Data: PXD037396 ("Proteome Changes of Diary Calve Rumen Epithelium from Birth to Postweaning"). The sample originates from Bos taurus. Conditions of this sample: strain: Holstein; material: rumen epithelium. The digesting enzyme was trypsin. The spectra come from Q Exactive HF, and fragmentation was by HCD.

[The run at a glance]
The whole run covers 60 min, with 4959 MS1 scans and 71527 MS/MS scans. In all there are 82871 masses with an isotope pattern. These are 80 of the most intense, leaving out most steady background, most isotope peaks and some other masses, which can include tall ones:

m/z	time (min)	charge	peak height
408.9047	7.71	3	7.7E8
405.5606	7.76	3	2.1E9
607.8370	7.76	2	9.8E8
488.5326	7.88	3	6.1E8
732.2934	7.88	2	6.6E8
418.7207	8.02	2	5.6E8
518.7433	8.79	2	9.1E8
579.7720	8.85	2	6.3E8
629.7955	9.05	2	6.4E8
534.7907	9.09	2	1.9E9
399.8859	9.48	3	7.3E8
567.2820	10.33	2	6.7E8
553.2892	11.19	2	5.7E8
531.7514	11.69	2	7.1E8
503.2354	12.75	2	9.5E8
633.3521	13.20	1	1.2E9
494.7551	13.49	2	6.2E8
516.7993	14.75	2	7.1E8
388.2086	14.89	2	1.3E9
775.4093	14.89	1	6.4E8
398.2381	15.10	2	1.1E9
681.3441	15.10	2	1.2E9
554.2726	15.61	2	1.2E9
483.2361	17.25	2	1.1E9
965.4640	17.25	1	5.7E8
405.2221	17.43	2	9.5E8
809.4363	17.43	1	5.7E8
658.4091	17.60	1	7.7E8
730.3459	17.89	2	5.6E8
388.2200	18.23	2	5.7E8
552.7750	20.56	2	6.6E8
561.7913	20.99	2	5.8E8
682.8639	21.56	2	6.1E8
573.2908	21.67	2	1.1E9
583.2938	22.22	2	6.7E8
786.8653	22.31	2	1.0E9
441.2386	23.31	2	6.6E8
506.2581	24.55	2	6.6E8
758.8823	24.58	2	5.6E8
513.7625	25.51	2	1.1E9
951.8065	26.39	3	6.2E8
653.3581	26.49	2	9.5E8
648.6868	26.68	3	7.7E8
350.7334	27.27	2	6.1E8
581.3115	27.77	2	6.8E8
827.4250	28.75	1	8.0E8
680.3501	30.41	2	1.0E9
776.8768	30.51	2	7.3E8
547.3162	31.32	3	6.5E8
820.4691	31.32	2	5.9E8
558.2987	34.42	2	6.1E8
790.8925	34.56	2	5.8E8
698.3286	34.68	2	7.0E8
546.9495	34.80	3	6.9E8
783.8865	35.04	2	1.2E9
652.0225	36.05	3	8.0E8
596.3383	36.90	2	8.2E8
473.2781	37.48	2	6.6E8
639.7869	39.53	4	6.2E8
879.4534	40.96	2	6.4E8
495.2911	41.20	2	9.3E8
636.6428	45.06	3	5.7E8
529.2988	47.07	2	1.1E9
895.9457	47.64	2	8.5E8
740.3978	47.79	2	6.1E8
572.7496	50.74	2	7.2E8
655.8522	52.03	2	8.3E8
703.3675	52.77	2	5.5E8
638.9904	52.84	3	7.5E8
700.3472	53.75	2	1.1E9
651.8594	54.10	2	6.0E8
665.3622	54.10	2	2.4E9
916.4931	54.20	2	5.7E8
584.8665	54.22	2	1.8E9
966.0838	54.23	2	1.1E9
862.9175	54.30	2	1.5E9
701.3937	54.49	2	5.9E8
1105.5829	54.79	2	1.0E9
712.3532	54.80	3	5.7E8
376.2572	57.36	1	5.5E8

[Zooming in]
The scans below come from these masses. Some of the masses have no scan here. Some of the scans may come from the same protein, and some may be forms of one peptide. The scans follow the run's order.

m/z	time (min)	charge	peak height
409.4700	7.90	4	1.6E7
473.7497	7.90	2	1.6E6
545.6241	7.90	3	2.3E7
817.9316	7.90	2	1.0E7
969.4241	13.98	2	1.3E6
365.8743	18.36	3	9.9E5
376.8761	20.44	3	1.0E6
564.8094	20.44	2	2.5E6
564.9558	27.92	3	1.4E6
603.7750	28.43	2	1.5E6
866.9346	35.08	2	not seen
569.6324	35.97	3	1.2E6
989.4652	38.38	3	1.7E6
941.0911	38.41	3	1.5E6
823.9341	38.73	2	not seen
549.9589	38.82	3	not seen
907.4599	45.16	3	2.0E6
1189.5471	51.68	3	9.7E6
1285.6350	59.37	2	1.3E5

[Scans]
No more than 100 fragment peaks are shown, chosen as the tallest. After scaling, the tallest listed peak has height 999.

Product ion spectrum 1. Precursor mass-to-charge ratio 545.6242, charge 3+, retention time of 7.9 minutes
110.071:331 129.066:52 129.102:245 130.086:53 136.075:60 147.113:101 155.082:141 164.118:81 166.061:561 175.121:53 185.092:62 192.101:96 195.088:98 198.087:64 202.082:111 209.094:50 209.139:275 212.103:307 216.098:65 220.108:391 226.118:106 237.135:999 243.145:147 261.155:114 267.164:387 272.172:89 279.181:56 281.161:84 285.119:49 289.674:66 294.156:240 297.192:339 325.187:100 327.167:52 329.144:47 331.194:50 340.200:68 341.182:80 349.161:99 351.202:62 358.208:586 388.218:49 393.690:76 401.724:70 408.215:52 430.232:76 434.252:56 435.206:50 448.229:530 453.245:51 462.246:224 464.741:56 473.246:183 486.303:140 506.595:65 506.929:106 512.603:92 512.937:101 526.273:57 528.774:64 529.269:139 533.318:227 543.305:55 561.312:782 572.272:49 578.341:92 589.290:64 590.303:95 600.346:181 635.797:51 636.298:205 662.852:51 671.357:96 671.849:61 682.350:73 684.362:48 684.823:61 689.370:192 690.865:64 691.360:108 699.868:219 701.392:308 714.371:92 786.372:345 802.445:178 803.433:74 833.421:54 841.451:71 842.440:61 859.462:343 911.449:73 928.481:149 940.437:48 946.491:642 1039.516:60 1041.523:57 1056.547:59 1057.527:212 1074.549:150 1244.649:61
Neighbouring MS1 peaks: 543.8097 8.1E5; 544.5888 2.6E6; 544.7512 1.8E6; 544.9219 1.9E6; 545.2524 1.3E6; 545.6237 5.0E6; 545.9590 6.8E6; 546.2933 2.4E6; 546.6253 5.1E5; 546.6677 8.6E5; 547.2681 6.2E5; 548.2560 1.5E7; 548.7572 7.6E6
Peptide call: VHGPGIQSGTTNKPNK
Est. probability: 0.99
Alternative assignments: none
Marked peaks: y1 (147.113), y2 (261.155), y3 (358.208), y4 (486.303), y5 (600.346), y6 (701.392), y6 2+ (351.202), y7 (802.445), y7 2+ (401.724), y8 (859.462), y8 2+ (430.232), y9 (946.491), y10 (1074.549), y12 (1244.649), y13 2+ (671.357), y14 2+ (699.868), y15 3+ (512.603), b2 (237.135), b3 (294.156), b5 (448.229), b6 (561.312), b6 2+ (281.161), b7 (689.370), b9 (833.421), y1-H2O (129.102), y1-NH3 (130.086), y2-H2O (243.145), y3-H2O (340.200), y3-NH3 (341.182), y6-NH3 (684.362), y8-H2O (841.451), y8-NH3 (842.440), y9-H2O (928.481), y9-H2O 2+ (464.741), y10-H2O (1056.547), y10-NH3 (1057.527), y10-H2O 2+ (528.774), y10-NH3 2+ (529.269), y13-NH3 2+ (662.852), y14-H2O 2+ (690.865), y14-NH3 2+ (691.360), b6-H2O (543.305), b9-H2O 2+ (408.215), a2 (209.139), a6 (533.318), internal GP (155.082), internal HG (195.088), internal QS-H2O (198.087), internal PN (212.103), internal QS (216.098), internal GPGI (325.187), internal HGPG (349.161), imm H (110.071), y15 3+ 13C (512.937)

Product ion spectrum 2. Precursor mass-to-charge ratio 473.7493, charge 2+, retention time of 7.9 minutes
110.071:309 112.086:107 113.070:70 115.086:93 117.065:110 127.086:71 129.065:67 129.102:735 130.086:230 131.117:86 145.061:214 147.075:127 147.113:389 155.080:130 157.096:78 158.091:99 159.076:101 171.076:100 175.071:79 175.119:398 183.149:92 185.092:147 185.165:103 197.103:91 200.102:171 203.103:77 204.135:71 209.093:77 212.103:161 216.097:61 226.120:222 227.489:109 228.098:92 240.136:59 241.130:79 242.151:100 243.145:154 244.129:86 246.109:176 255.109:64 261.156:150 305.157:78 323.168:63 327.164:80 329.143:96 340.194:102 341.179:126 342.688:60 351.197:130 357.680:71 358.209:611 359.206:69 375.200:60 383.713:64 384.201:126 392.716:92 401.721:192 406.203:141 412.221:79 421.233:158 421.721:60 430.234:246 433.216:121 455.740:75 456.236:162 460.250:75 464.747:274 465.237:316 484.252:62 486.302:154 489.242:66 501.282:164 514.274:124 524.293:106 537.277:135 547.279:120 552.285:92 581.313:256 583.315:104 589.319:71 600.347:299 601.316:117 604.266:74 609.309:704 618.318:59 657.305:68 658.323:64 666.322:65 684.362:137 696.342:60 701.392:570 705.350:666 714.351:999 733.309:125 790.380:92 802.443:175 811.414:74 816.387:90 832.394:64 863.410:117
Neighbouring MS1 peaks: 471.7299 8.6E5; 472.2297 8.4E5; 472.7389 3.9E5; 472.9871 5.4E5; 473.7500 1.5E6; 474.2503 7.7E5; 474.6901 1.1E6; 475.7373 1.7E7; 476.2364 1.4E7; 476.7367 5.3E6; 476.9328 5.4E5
Relative to scan 1, the neutral mass is about 688.37 Da lighter. The two peak together, so the shorter may have broken off the longer in the ion source. The peaks in common include that scan's y3, y4, y5, y6, y6 2+, y7, y7 2+ and y8 2+.
Peptide call: SGTTNKPNK
Est. probability: 0.99
Alternative assignments: none
Marked peaks: y1 (147.113), y2 (261.156), y3 (358.209), y4 (486.302), y5 (600.347), y6 (701.392), y6 2+ (351.197), y7 (802.443), y7 2+ (401.721), y8 2+ (430.234), b2 (145.061), b3 (246.109), y1-H2O (129.102), y1-NH3 (130.086), y2-H2O (243.145), y2-NH3 (244.129), y3-NH3 (341.179), y5-NH3 (583.315), y6-NH3 (684.362), y6-NH3 2+ (342.688), y7-H2O 2+ (392.716), y8-H2O 2+ (421.233), y8-NH3 2+ (421.721), b3-H2O (228.098), b4-H2O (329.143), a2 (117.065), precursor-H2O 2+ (464.747), precursor-NH3 2+ (465.237)

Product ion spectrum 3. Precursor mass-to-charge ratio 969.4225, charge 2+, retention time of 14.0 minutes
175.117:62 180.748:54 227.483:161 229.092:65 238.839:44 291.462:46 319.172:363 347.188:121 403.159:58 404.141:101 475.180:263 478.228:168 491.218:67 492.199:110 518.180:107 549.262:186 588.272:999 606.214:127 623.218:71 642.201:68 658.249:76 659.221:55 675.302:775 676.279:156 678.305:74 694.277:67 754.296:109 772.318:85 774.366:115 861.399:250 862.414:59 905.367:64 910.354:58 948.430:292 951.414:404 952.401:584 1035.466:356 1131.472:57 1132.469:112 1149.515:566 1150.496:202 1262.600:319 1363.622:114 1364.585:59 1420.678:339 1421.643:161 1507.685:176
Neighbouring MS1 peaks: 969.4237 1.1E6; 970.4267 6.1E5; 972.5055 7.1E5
Peptide call: SDNNSGTLNSSSVSPGDGSR
Est. probability: 0.99
Alternative assignments: none
Marked peaks: y1 (175.117), y3 (319.172), y5 (491.218), y6 (588.272), y7 (675.302), y8 (774.366), y9 (861.399), y10 (948.430), y11 (1035.466), y12 (1149.515), y13 (1262.600), y14 (1363.622), y15 (1420.678), y16 (1507.685), b5 (518.180), y12-NH3 (1132.469), b7-H2O (658.249), b7-NH3 (659.221), b8-NH3 (772.318), internal NN (229.092)

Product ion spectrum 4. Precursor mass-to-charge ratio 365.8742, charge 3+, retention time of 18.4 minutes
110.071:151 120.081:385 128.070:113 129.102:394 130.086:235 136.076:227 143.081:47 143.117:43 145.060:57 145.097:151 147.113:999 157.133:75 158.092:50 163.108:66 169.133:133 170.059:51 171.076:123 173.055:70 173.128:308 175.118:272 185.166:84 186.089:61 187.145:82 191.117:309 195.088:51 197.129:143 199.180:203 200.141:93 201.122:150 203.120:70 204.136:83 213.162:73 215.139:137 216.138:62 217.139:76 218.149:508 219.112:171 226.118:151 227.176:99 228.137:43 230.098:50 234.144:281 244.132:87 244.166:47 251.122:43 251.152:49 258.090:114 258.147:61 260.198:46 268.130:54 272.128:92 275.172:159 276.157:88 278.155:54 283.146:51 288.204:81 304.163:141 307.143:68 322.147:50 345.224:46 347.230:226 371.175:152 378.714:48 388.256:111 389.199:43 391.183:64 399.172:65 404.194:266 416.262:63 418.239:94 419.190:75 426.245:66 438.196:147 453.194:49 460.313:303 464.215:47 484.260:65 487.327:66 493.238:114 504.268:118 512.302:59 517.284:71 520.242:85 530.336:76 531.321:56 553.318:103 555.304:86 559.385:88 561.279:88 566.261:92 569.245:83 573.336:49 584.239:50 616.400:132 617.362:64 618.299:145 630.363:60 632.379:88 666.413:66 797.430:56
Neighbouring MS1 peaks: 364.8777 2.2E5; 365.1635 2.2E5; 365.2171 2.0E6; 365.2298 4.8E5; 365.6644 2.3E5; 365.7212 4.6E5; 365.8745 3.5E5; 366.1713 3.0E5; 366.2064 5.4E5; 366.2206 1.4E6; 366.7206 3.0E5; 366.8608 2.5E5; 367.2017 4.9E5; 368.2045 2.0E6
Peptide call: LMGQIHQLR
Est. probability: 0.90
Alternative assignments: none
Marked peaks: y1 (175.118), y2 (288.204), y3 (416.262), y4 (553.318), y5 (666.413), y7 2+ (426.245), y1-NH3 (158.092), a2 (217.139), imm H (110.071)

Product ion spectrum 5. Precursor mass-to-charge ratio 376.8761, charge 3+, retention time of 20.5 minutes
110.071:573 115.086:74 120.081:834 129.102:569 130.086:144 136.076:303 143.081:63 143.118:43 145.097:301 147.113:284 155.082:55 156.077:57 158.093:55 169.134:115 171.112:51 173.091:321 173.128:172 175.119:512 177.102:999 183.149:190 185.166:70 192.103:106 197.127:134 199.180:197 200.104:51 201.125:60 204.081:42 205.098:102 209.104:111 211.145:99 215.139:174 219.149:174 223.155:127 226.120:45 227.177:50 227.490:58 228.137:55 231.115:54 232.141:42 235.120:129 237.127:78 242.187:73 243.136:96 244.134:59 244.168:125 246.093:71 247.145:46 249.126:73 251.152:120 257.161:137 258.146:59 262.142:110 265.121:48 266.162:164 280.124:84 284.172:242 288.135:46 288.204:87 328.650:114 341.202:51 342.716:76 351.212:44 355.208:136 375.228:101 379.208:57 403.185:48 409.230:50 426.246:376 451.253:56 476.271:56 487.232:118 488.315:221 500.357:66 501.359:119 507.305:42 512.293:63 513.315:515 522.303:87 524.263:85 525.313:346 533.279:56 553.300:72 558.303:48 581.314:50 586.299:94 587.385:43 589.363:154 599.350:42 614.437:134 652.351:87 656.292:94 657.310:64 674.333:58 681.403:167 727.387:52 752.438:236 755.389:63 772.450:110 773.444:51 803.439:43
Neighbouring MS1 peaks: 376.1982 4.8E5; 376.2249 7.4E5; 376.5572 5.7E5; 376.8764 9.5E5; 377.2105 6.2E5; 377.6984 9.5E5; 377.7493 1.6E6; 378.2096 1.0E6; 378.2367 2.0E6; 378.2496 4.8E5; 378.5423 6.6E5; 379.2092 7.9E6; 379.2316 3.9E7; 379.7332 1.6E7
Peptide call: GFTAAGVVAAHK
Est. probability: 0.99
Alternative assignments: none
Marked peaks: y1 (147.113), y2 (284.172), y3 (355.208), y4 (426.246), y5 (525.313), y7 (681.403), y7 2+ (341.202), y8 (752.438), b2 (205.098), y1-H2O (129.102), y1-NH3 (130.086), y2-H2O (266.162), b3-H2O (288.135), b6-H2O (487.232), b7-H2O (586.299), a2 (177.102), internal AAG (200.104), internal VAAH (379.208), imm H (110.071), imm F (120.081)

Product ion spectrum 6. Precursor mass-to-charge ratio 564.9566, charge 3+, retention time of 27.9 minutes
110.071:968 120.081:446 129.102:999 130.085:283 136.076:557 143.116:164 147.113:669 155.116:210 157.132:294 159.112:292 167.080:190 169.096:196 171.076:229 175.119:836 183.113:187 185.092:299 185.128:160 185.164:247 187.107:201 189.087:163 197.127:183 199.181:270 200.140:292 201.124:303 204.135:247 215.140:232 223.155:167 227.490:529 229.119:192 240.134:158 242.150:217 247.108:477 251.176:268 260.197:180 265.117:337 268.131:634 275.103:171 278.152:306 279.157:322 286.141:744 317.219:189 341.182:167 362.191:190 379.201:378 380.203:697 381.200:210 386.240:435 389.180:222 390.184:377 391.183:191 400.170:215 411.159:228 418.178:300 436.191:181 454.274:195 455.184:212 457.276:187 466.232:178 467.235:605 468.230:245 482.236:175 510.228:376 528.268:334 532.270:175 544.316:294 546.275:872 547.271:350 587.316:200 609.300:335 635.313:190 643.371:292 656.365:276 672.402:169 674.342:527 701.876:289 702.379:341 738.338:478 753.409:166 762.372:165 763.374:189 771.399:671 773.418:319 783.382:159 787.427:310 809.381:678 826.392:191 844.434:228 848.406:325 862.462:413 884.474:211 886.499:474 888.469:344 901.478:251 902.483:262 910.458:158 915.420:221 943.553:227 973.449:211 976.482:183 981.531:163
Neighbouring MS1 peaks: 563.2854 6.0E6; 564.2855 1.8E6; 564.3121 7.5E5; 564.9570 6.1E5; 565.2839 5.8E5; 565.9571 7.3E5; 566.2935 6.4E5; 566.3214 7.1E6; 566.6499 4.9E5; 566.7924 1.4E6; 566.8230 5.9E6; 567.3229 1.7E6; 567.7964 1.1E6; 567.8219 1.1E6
Peptide call: DGTHVVEALDTTHIGK
Est. probability: 0.99
Alternative assignments: none
Marked peaks: y1 (147.113), y2 (204.135), y3 (317.219), y3 2+ (159.112), y4 (454.274), y6 (656.365), y7 (771.399), y8 (884.474), b4 (411.159), b5 (510.228), b6 (609.300), b7 (738.338), b8 (809.381), y1-H2O (129.102), y1-NH3 (130.085), y2-NH3 (187.107), y13-NH3 2+ (701.876), a5 (482.236), internal DTTH (455.184), imm H (110.071), y13-NH3 2+ 13C (702.379)
Likely interfering peptide: KTEQFQVSVSVAPAAK, 3+, precursor 563.98. Ions: y4 (386.240), y5 (457.276), y7 (643.371), b6 (762.372)

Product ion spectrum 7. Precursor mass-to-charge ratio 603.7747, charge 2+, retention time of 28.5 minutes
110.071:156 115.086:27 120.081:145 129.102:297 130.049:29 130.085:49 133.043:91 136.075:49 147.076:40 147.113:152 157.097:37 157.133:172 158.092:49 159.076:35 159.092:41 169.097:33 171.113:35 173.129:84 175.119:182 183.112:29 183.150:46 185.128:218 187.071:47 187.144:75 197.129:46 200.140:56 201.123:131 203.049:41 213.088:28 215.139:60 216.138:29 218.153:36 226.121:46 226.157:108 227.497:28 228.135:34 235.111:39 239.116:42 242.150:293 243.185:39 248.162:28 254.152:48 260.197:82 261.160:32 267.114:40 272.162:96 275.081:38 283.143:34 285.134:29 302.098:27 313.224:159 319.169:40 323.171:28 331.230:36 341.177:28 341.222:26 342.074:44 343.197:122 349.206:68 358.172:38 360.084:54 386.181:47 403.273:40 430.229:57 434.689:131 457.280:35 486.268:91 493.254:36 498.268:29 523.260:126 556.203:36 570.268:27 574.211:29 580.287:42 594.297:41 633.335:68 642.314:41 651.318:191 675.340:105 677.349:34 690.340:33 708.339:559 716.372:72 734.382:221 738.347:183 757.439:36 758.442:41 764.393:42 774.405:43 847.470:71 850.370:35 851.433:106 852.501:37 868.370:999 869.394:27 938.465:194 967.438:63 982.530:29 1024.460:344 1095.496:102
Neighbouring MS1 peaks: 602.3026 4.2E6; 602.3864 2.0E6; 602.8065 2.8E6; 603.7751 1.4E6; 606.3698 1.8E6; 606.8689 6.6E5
Peptide call: C[+39.9949]SEITFHTTK
Est. probability: 0.70
Alternative assignments: none
Marked peaks: y1 (147.113), y2 (248.162), y3 (349.206), y4 (486.268), y5 (633.335), y6 (734.382), y7 (847.470), b3 (360.084), b5 (574.211), y1-H2O (129.102), y1-NH3 (130.085), y6-H2O (716.372), y9-H2O 2+ (523.260), b3-H2O (342.074), b5-H2O (556.203), a2 (203.049), imm H (110.071), imm F (120.081)

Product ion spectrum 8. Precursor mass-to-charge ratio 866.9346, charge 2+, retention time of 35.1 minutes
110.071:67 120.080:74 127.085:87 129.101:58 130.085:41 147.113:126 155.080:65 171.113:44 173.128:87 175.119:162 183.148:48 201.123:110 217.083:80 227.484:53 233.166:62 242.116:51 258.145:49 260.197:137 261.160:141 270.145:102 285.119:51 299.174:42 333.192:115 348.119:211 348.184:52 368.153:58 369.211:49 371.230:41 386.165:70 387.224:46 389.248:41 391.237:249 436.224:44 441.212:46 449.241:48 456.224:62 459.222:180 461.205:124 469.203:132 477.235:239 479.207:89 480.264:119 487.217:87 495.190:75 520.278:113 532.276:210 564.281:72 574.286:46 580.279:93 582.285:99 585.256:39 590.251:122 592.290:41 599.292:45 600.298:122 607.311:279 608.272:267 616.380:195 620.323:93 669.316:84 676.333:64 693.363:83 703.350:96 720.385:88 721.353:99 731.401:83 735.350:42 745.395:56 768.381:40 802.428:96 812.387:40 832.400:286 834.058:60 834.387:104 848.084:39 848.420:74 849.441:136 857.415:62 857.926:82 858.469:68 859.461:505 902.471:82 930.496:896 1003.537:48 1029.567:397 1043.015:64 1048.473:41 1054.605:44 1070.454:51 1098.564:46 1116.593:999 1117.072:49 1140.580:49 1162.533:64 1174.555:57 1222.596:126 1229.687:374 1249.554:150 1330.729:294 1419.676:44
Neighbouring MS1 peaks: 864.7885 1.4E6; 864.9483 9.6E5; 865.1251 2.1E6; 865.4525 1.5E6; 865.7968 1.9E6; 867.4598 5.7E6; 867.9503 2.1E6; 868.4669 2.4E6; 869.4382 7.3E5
Peptide call: SLLGLSNSEPN[+0.9840]GSVETK
Est. probability: 0.85
Alternative assignments: none
Marked peaks: y1 (147.113), y6 (620.323), y7 (735.350), y8 (832.400), y10 (1048.473), y11 (1162.533), y12 (1249.554), y14 (1419.676), b2 (201.123), b4 (371.230), y1-H2O (129.101), y1-NH3 (130.085), a2 (173.128), precursor-H2O 2+ (857.926)

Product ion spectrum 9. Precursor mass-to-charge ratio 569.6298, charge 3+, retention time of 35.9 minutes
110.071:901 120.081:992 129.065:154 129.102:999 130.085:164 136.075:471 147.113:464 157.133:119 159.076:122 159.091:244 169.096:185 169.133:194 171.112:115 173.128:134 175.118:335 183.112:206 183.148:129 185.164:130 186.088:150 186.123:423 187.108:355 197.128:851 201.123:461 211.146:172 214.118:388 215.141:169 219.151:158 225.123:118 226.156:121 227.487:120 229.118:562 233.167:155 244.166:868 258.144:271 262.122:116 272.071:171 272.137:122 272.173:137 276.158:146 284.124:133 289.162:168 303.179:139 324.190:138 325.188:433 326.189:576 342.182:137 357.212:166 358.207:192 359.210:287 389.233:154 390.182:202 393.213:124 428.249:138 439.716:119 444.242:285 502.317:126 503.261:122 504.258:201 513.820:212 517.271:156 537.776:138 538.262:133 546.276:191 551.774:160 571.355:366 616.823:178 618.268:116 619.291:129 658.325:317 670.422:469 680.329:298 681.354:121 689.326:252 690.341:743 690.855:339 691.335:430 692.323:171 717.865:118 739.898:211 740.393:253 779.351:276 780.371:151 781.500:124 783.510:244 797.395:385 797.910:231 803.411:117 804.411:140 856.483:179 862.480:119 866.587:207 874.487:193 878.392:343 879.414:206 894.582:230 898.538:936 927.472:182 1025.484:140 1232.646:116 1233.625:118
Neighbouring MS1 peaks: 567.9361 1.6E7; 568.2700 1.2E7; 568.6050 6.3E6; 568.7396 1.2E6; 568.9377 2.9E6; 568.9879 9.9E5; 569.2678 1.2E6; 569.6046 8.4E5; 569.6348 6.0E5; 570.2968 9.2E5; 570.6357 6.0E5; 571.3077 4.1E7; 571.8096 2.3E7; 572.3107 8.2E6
Peptide call: LDVFDDKEKDLLEK
Est. probability: 0.99
Alternative assignments: none
Marked peaks: y1 (147.113), y2 (276.158), y3 (389.233), y4 (502.317), y7 (874.487), y10 (1232.646), y10 2+ (616.823), y12 2+ (739.898), y13 2+ (797.395), b2 (229.118), y1-H2O (129.102), y1-NH3 (130.085), y2-H2O (258.144), y7-H2O (856.483), y11-H2O 2+ (681.354), a2 (201.123), imm F (120.081), y12 2+ 13C (740.393)

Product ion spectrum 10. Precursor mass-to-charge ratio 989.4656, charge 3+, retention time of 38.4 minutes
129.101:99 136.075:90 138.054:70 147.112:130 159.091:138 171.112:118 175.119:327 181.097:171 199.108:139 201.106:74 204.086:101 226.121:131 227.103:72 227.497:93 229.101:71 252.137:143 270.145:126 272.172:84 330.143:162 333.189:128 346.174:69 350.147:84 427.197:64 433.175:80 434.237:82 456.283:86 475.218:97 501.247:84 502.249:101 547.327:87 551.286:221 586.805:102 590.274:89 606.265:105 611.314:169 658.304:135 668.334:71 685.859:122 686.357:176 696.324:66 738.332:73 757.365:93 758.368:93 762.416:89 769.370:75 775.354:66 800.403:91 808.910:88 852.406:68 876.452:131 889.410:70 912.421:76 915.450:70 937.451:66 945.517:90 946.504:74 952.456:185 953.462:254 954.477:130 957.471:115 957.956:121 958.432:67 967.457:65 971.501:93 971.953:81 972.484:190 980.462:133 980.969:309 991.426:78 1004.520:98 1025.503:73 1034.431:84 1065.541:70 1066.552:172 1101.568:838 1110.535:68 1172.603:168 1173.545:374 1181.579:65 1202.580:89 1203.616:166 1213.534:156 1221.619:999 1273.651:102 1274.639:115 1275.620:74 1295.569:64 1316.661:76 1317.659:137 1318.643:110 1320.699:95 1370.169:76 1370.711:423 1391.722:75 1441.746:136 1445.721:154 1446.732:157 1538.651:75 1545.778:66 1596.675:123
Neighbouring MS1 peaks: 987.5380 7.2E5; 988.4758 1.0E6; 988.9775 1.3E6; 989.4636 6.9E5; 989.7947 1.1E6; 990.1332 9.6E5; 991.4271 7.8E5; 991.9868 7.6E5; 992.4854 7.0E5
Peptide call: MPTFESEETKDTEAPTAPQNSQLTWK
Est. probability: 0.99
Alternative assignments: none
Marked peaks: y1 (147.112), y2 (333.189), y3 (434.237), y4 (547.327), y6 (762.416), y7 (876.452), y8 (1004.520), y9 (1101.568), y9 2+ (551.286), y10 (1172.603), y10 2+ (586.805), y11 (1273.651), y12 (1370.711), y12 2+ (685.859), y13 (1441.746), b2 (229.101), b3 (330.143), b5 (606.265), b11 (1295.569), b14 (1596.675), y1-H2O (129.101), b9-H2O (1034.431), a2 (201.106), internal APT-H2O (252.137), internal APT (270.145), internal PTF (346.174), internal PTFE (475.218), internal PQNSQL (668.334), imm W (159.091), y12 2+ 13C (686.357)

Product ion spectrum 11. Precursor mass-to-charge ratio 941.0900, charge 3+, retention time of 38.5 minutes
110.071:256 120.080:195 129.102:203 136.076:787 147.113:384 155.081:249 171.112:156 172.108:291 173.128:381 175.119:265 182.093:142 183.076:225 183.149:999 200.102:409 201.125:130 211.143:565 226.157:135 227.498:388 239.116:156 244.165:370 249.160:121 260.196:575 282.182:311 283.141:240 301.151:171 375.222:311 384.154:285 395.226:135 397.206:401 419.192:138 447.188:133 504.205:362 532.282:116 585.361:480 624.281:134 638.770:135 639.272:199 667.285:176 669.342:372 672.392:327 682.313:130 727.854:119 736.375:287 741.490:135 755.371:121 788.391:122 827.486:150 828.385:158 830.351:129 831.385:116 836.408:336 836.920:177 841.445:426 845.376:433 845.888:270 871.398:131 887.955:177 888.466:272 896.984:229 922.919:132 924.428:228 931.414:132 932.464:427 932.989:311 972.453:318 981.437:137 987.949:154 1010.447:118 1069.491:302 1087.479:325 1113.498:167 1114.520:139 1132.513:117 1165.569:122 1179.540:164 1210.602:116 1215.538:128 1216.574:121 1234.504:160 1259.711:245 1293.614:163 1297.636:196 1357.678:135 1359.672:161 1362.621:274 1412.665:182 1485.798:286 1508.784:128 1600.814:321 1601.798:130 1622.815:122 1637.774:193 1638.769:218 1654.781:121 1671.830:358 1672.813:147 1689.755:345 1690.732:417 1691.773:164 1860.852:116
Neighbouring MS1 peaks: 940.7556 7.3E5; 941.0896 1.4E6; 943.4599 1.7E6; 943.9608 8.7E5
Peptide call: QATYGYYLGN[+0.9840]PTEFQDTSDHHTFK
Est. probability: 0.85
Alternative assignments: QATYGYYLGNPTEFQDTSDHHTFK as its M+1 isotope (confidence 0.15)
Deamidation and a 13C precursor both add about 1 Da.
Marked peaks (top candidate): y1 (147.113), y3 (395.226), y4 (532.282), y5 (669.342), y7 (871.398), y8 (972.453), y9 (1087.479), y10 (1215.538), y11 (1362.621), y14 (1689.755), y14 2+ (845.376), y16 2+ (931.414), y17 2+ (987.949), y18 2+ (1069.491), y20 2+ (1179.540), b2 (200.102), b3 (301.151), b10 (1132.513), y1-H2O (129.102), b2-H2O (182.093), b2-NH3 (183.076), b3-H2O (283.141), b4-NH3 (447.188), b5-NH3 (504.205), b6-NH3 (667.285), b7-NH3 (830.351), a2 (172.108), internal YGY (384.154), imm H (110.071), imm F (120.080), imm Y (136.076)

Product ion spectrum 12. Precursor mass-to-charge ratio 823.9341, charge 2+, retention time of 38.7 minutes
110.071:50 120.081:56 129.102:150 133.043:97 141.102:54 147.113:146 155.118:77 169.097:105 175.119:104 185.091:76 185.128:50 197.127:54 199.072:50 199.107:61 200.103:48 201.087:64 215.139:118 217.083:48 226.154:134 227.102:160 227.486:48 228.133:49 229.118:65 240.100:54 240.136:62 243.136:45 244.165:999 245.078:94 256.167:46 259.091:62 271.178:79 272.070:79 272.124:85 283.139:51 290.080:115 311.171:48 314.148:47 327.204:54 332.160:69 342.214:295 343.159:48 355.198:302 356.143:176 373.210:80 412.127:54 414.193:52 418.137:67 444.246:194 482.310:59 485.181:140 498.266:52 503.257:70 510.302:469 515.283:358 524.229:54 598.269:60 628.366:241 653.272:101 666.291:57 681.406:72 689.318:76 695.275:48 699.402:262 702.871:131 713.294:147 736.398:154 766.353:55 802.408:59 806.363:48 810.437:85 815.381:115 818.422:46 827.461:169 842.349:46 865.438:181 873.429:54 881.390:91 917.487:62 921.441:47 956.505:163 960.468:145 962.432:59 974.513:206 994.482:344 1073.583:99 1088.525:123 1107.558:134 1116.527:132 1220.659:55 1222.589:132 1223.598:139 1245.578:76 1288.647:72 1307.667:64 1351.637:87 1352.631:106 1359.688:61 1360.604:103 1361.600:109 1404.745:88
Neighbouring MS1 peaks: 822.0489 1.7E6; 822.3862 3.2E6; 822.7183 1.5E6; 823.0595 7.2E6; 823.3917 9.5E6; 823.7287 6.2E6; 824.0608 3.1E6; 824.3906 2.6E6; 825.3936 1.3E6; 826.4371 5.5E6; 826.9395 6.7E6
Peptide call: ELPSFVGKVDEEGLK
Est. probability: 0.90
Alternative assignments: none
Marked peaks: y1 (147.113), y8 (917.487), y9 (974.513), y10 (1073.583), y11 (1220.659), y12 (1307.667), y13 (1404.745), y13 2+ (702.871), b2 (243.136), y1-H2O (129.102), y9-H2O (956.505), a2 (215.139), imm F (120.081)
Likely interfering peptide: KAAAPAPEEELDEC[+57.0215]EQALAAEPK, 3+, precursor 823.06. Ions: y2 (244.165), b3 (271.178), b4 (342.214), y3 (373.210), y4 (444.246), b6 (510.302), y5 (515.283), y6 (628.366), y7 (699.402), b8 (736.398), y8 (827.461), b9 (865.438), b10 (994.482), y10 (1116.527), b12 (1222.589), y11 (1245.578), b13 (1351.637), y12 (1360.604)

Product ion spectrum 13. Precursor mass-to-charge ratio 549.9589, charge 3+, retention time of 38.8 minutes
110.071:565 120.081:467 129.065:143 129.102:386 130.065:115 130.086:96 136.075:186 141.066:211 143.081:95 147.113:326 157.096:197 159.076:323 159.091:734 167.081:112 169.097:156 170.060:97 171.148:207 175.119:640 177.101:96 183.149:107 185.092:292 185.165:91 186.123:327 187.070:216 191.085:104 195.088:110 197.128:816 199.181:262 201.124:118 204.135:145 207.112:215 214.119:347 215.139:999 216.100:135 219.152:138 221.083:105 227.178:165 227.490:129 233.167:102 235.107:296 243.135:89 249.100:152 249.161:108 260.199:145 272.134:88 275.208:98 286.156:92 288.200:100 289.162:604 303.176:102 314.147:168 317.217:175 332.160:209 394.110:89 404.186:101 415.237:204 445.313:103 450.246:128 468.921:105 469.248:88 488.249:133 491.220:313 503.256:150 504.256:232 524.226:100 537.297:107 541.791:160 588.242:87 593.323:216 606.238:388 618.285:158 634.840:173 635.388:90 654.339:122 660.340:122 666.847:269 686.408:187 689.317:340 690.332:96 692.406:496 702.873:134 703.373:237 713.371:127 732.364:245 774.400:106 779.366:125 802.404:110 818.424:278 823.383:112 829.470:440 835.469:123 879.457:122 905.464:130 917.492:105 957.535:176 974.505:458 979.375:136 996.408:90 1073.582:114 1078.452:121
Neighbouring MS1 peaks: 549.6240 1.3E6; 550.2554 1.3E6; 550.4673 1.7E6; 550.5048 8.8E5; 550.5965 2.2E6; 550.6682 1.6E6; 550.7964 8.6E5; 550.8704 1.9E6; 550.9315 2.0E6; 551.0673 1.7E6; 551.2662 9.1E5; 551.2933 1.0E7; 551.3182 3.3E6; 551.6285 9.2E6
Peptide call: ELPSFVGKVDEEGLK as its M+1 isotope
Est. probability: 0.95
Alternative assignments: none
Marked peaks: y1 (147.113), y2 (260.199), y3 (317.217), y6 (690.332), y8 (917.492), y9 (974.505), y10 (1073.582), y10 2+ (537.297), y12 2+ (654.339), y13 2+ (702.873), y13 3+ (468.921), b2 (243.135), b9 (957.535), y1-H2O (129.102), y1-NH3 (130.086), y8-H2O 2+ (450.246), a2 (215.139), imm F (120.081), y13 2+ 13C (703.373)

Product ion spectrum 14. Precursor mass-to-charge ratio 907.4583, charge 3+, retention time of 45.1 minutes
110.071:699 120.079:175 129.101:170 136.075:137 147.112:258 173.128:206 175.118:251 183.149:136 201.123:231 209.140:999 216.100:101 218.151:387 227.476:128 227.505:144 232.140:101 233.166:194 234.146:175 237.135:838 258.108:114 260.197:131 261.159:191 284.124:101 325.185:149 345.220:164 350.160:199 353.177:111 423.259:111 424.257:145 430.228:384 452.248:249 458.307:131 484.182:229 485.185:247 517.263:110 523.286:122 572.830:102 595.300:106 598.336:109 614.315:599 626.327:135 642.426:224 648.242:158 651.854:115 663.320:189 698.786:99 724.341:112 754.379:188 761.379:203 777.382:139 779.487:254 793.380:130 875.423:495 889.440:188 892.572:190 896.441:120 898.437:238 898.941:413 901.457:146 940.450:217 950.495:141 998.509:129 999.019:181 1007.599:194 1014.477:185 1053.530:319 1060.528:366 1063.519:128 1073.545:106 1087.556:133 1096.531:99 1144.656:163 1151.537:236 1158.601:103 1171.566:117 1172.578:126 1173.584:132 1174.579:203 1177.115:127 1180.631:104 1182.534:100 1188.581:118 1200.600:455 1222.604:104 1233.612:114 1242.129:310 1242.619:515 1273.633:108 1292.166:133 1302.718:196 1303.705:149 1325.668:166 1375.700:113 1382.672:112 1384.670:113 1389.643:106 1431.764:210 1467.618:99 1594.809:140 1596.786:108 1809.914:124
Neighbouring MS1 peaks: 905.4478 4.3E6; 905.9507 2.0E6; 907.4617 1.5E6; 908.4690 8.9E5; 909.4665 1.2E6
Peptide call: HVMNLESVNTYEGTHDIHALILGR as its M+1 isotope
Est. probability: 0.75
Alternative assignments: HVMNLESVN[+0.9840]TYEGTHDIHALILGR (confidence 0.10)
Deamidation and a 13C precursor both add about 1 Da.
Marked peaks (top candidate): y1 (175.118), y2 (232.140), y3 (345.220), y4 (458.307), y6 (642.426), y7 (779.487), y8 (892.572), y9 (1007.599), y10 (1144.656), y10 2+ (572.830), y12 (1302.718), y13 (1431.764), y14 (1594.809), y16 (1809.914), y18 2+ (998.509), y22 2+ (1242.129), b2 (237.135), b5 (595.300), b6 (724.341), y22-NH3 2+ (1233.612), b3-H2O (350.160), a2 (209.140), precursor-NH3 3+ (901.457), imm H (110.071), imm Y (136.075), y18 2+ 13C (999.019)

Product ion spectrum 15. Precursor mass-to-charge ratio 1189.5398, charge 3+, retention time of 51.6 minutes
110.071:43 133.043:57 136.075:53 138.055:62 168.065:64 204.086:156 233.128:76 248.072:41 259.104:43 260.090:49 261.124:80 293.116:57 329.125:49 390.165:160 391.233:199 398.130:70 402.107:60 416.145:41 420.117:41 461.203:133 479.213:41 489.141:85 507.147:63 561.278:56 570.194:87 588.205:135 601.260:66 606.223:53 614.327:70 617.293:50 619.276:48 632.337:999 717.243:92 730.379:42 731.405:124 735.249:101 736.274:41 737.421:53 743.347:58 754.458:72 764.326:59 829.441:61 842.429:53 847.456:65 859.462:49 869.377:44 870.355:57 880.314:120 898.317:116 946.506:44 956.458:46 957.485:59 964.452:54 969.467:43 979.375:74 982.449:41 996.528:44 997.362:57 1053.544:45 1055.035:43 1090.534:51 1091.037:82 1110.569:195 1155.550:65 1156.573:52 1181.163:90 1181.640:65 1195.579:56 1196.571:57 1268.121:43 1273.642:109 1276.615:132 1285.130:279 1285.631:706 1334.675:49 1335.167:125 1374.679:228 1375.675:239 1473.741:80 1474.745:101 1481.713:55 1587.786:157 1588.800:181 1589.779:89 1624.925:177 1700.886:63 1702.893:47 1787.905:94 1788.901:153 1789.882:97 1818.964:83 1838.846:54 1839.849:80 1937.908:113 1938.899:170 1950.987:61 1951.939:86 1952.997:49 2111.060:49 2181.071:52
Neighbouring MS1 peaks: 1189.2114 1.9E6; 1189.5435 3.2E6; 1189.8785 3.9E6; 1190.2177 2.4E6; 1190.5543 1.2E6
Peptide call: DGSC[+57.0215]SVEYVPYEAGTYSLNVTYGGHQVPGSPFK as its M+1 isotope
Est. probability: 0.30
Alternative assignments: DGSC[+57.0215]SVEYVPYEAGTYSLN[+0.9840]VTYGGHQVPGSPFK (confidence 0.05)
Deamidation and a 13C precursor both add about 1 Da.
Marked peaks (top candidate): y3 (391.233), y6 (632.337), y7 (731.405), y8 (859.462), y9 (996.528), y10 (1053.544), y11 (1110.569), y12 (1273.642), y13 (1374.679), y14 (1473.741), y15 (1587.786), y16 (1700.886), y17 (1787.905), y18 (1950.987), y20 2+ (1055.035), y21 2+ (1090.534), y24 2+ (1285.130), y25 2+ (1334.675), b3 (260.090), b4 (420.117), b5 (507.147), b6 (606.223), b7 (735.249), b8 (898.317), y6-H2O (614.327), y8-NH3 (842.429), y24-NH3 2+ (1276.615), b4-H2O (402.107), b5-H2O (489.141), b6-H2O (588.205), b7-H2O (717.243), b8-H2O (880.314), b9-H2O (979.375), internal PY-CO (233.128), internal SC[+57.0215] (248.072), internal PY (261.124), internal PYE (390.165), internal PYEA (461.203), internal SVEY (479.213), imm H (110.071), imm C(cam) (133.043), imm Y (136.075), y21 2+ 13C (1091.037), y24 2+ 13C (1285.631), y25 2+ 13C (1335.167), y13 13C (1375.675), y14 13C (1474.745), y15 13C (1588.800), y17 13C (1788.901)

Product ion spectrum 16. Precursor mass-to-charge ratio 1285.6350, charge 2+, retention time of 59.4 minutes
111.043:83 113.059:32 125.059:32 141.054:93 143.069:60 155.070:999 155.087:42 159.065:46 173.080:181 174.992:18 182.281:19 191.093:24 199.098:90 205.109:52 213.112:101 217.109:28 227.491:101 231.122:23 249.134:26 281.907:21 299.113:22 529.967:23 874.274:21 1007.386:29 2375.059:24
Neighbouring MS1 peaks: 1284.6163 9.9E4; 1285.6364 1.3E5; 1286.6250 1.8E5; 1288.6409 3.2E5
Peptide call: unknown

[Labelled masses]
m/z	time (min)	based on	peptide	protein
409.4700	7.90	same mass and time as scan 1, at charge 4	VHGPGIQSGTTNKPNK	FLNA
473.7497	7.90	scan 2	SGTTNKPNK	FLNA
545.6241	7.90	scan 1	VHGPGIQSGTTNKPNK	FLNA
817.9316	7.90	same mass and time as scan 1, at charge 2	VHGPGIQSGTTNKPNK	FLNA
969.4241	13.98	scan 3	SDNNSGTLNSSSVSPGDGSR	PKR
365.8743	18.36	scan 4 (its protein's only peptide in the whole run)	LMGQIHQLR	GOLGA5 (rests on one peptide)
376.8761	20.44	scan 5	GFTAAGVVAAHK	PYCR1
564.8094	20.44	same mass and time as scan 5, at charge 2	GFTAAGVVAAHK	PYCR1
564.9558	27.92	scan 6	DGTHVVEALDTTHIGK	F13A1
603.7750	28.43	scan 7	C[+39.9949]SEITFHTTK (uncertain)	DGKA, if the peptide is right
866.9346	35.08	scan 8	SLLGLSNSEPN[+0.9840]GSVETK	STRN3
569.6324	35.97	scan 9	LDVFDDKEKDLLEK	PKR
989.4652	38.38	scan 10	MPTFESEETKDTEAPTAPQNSQLTWK	STRN3
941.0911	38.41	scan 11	QATYGYYLGN[+0.9840]PTEFQDTSDHHTFK	RCN1
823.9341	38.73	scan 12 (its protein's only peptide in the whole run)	ELPSFVGKVDEEGLK	S100A2 (rests on one peptide)
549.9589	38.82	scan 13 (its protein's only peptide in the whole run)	ELPSFVGKVDEEGLK as its M+1 isotope	S100A2 (rests on one peptide)
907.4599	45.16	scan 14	HVMNLESVNTYEGTHDIHALILGR as its M+1 isotope (uncertain)	GCDH
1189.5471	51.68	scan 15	DGSC[+57.0215]SVEYVPYEAGTYSLNVTYGGHQVPGSPFK as its M+1 isotope (only a guess)	FLNA, if the peptide is right
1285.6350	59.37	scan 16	unknown	-

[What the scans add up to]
- Scans 1 and 2: 2 peptides of Filamin A (FLNA, F1N169). These scans cover residues 1360-1375 of its 2647 residues. Scan 15 may belong here too.
- Scans 3 and 9: 2 peptides of Interferon-induced, double-stranded RNA-activated protein kinase (PKR, Q865A3). These scans cover residues 209-228 and 486-499 of its 533 residues.
- Scans 8 and 10: 2 peptides of Striatin-3 (STRN3, A5D7H2). These scans cover residues 148-173 and 202-218 of its 797 residues.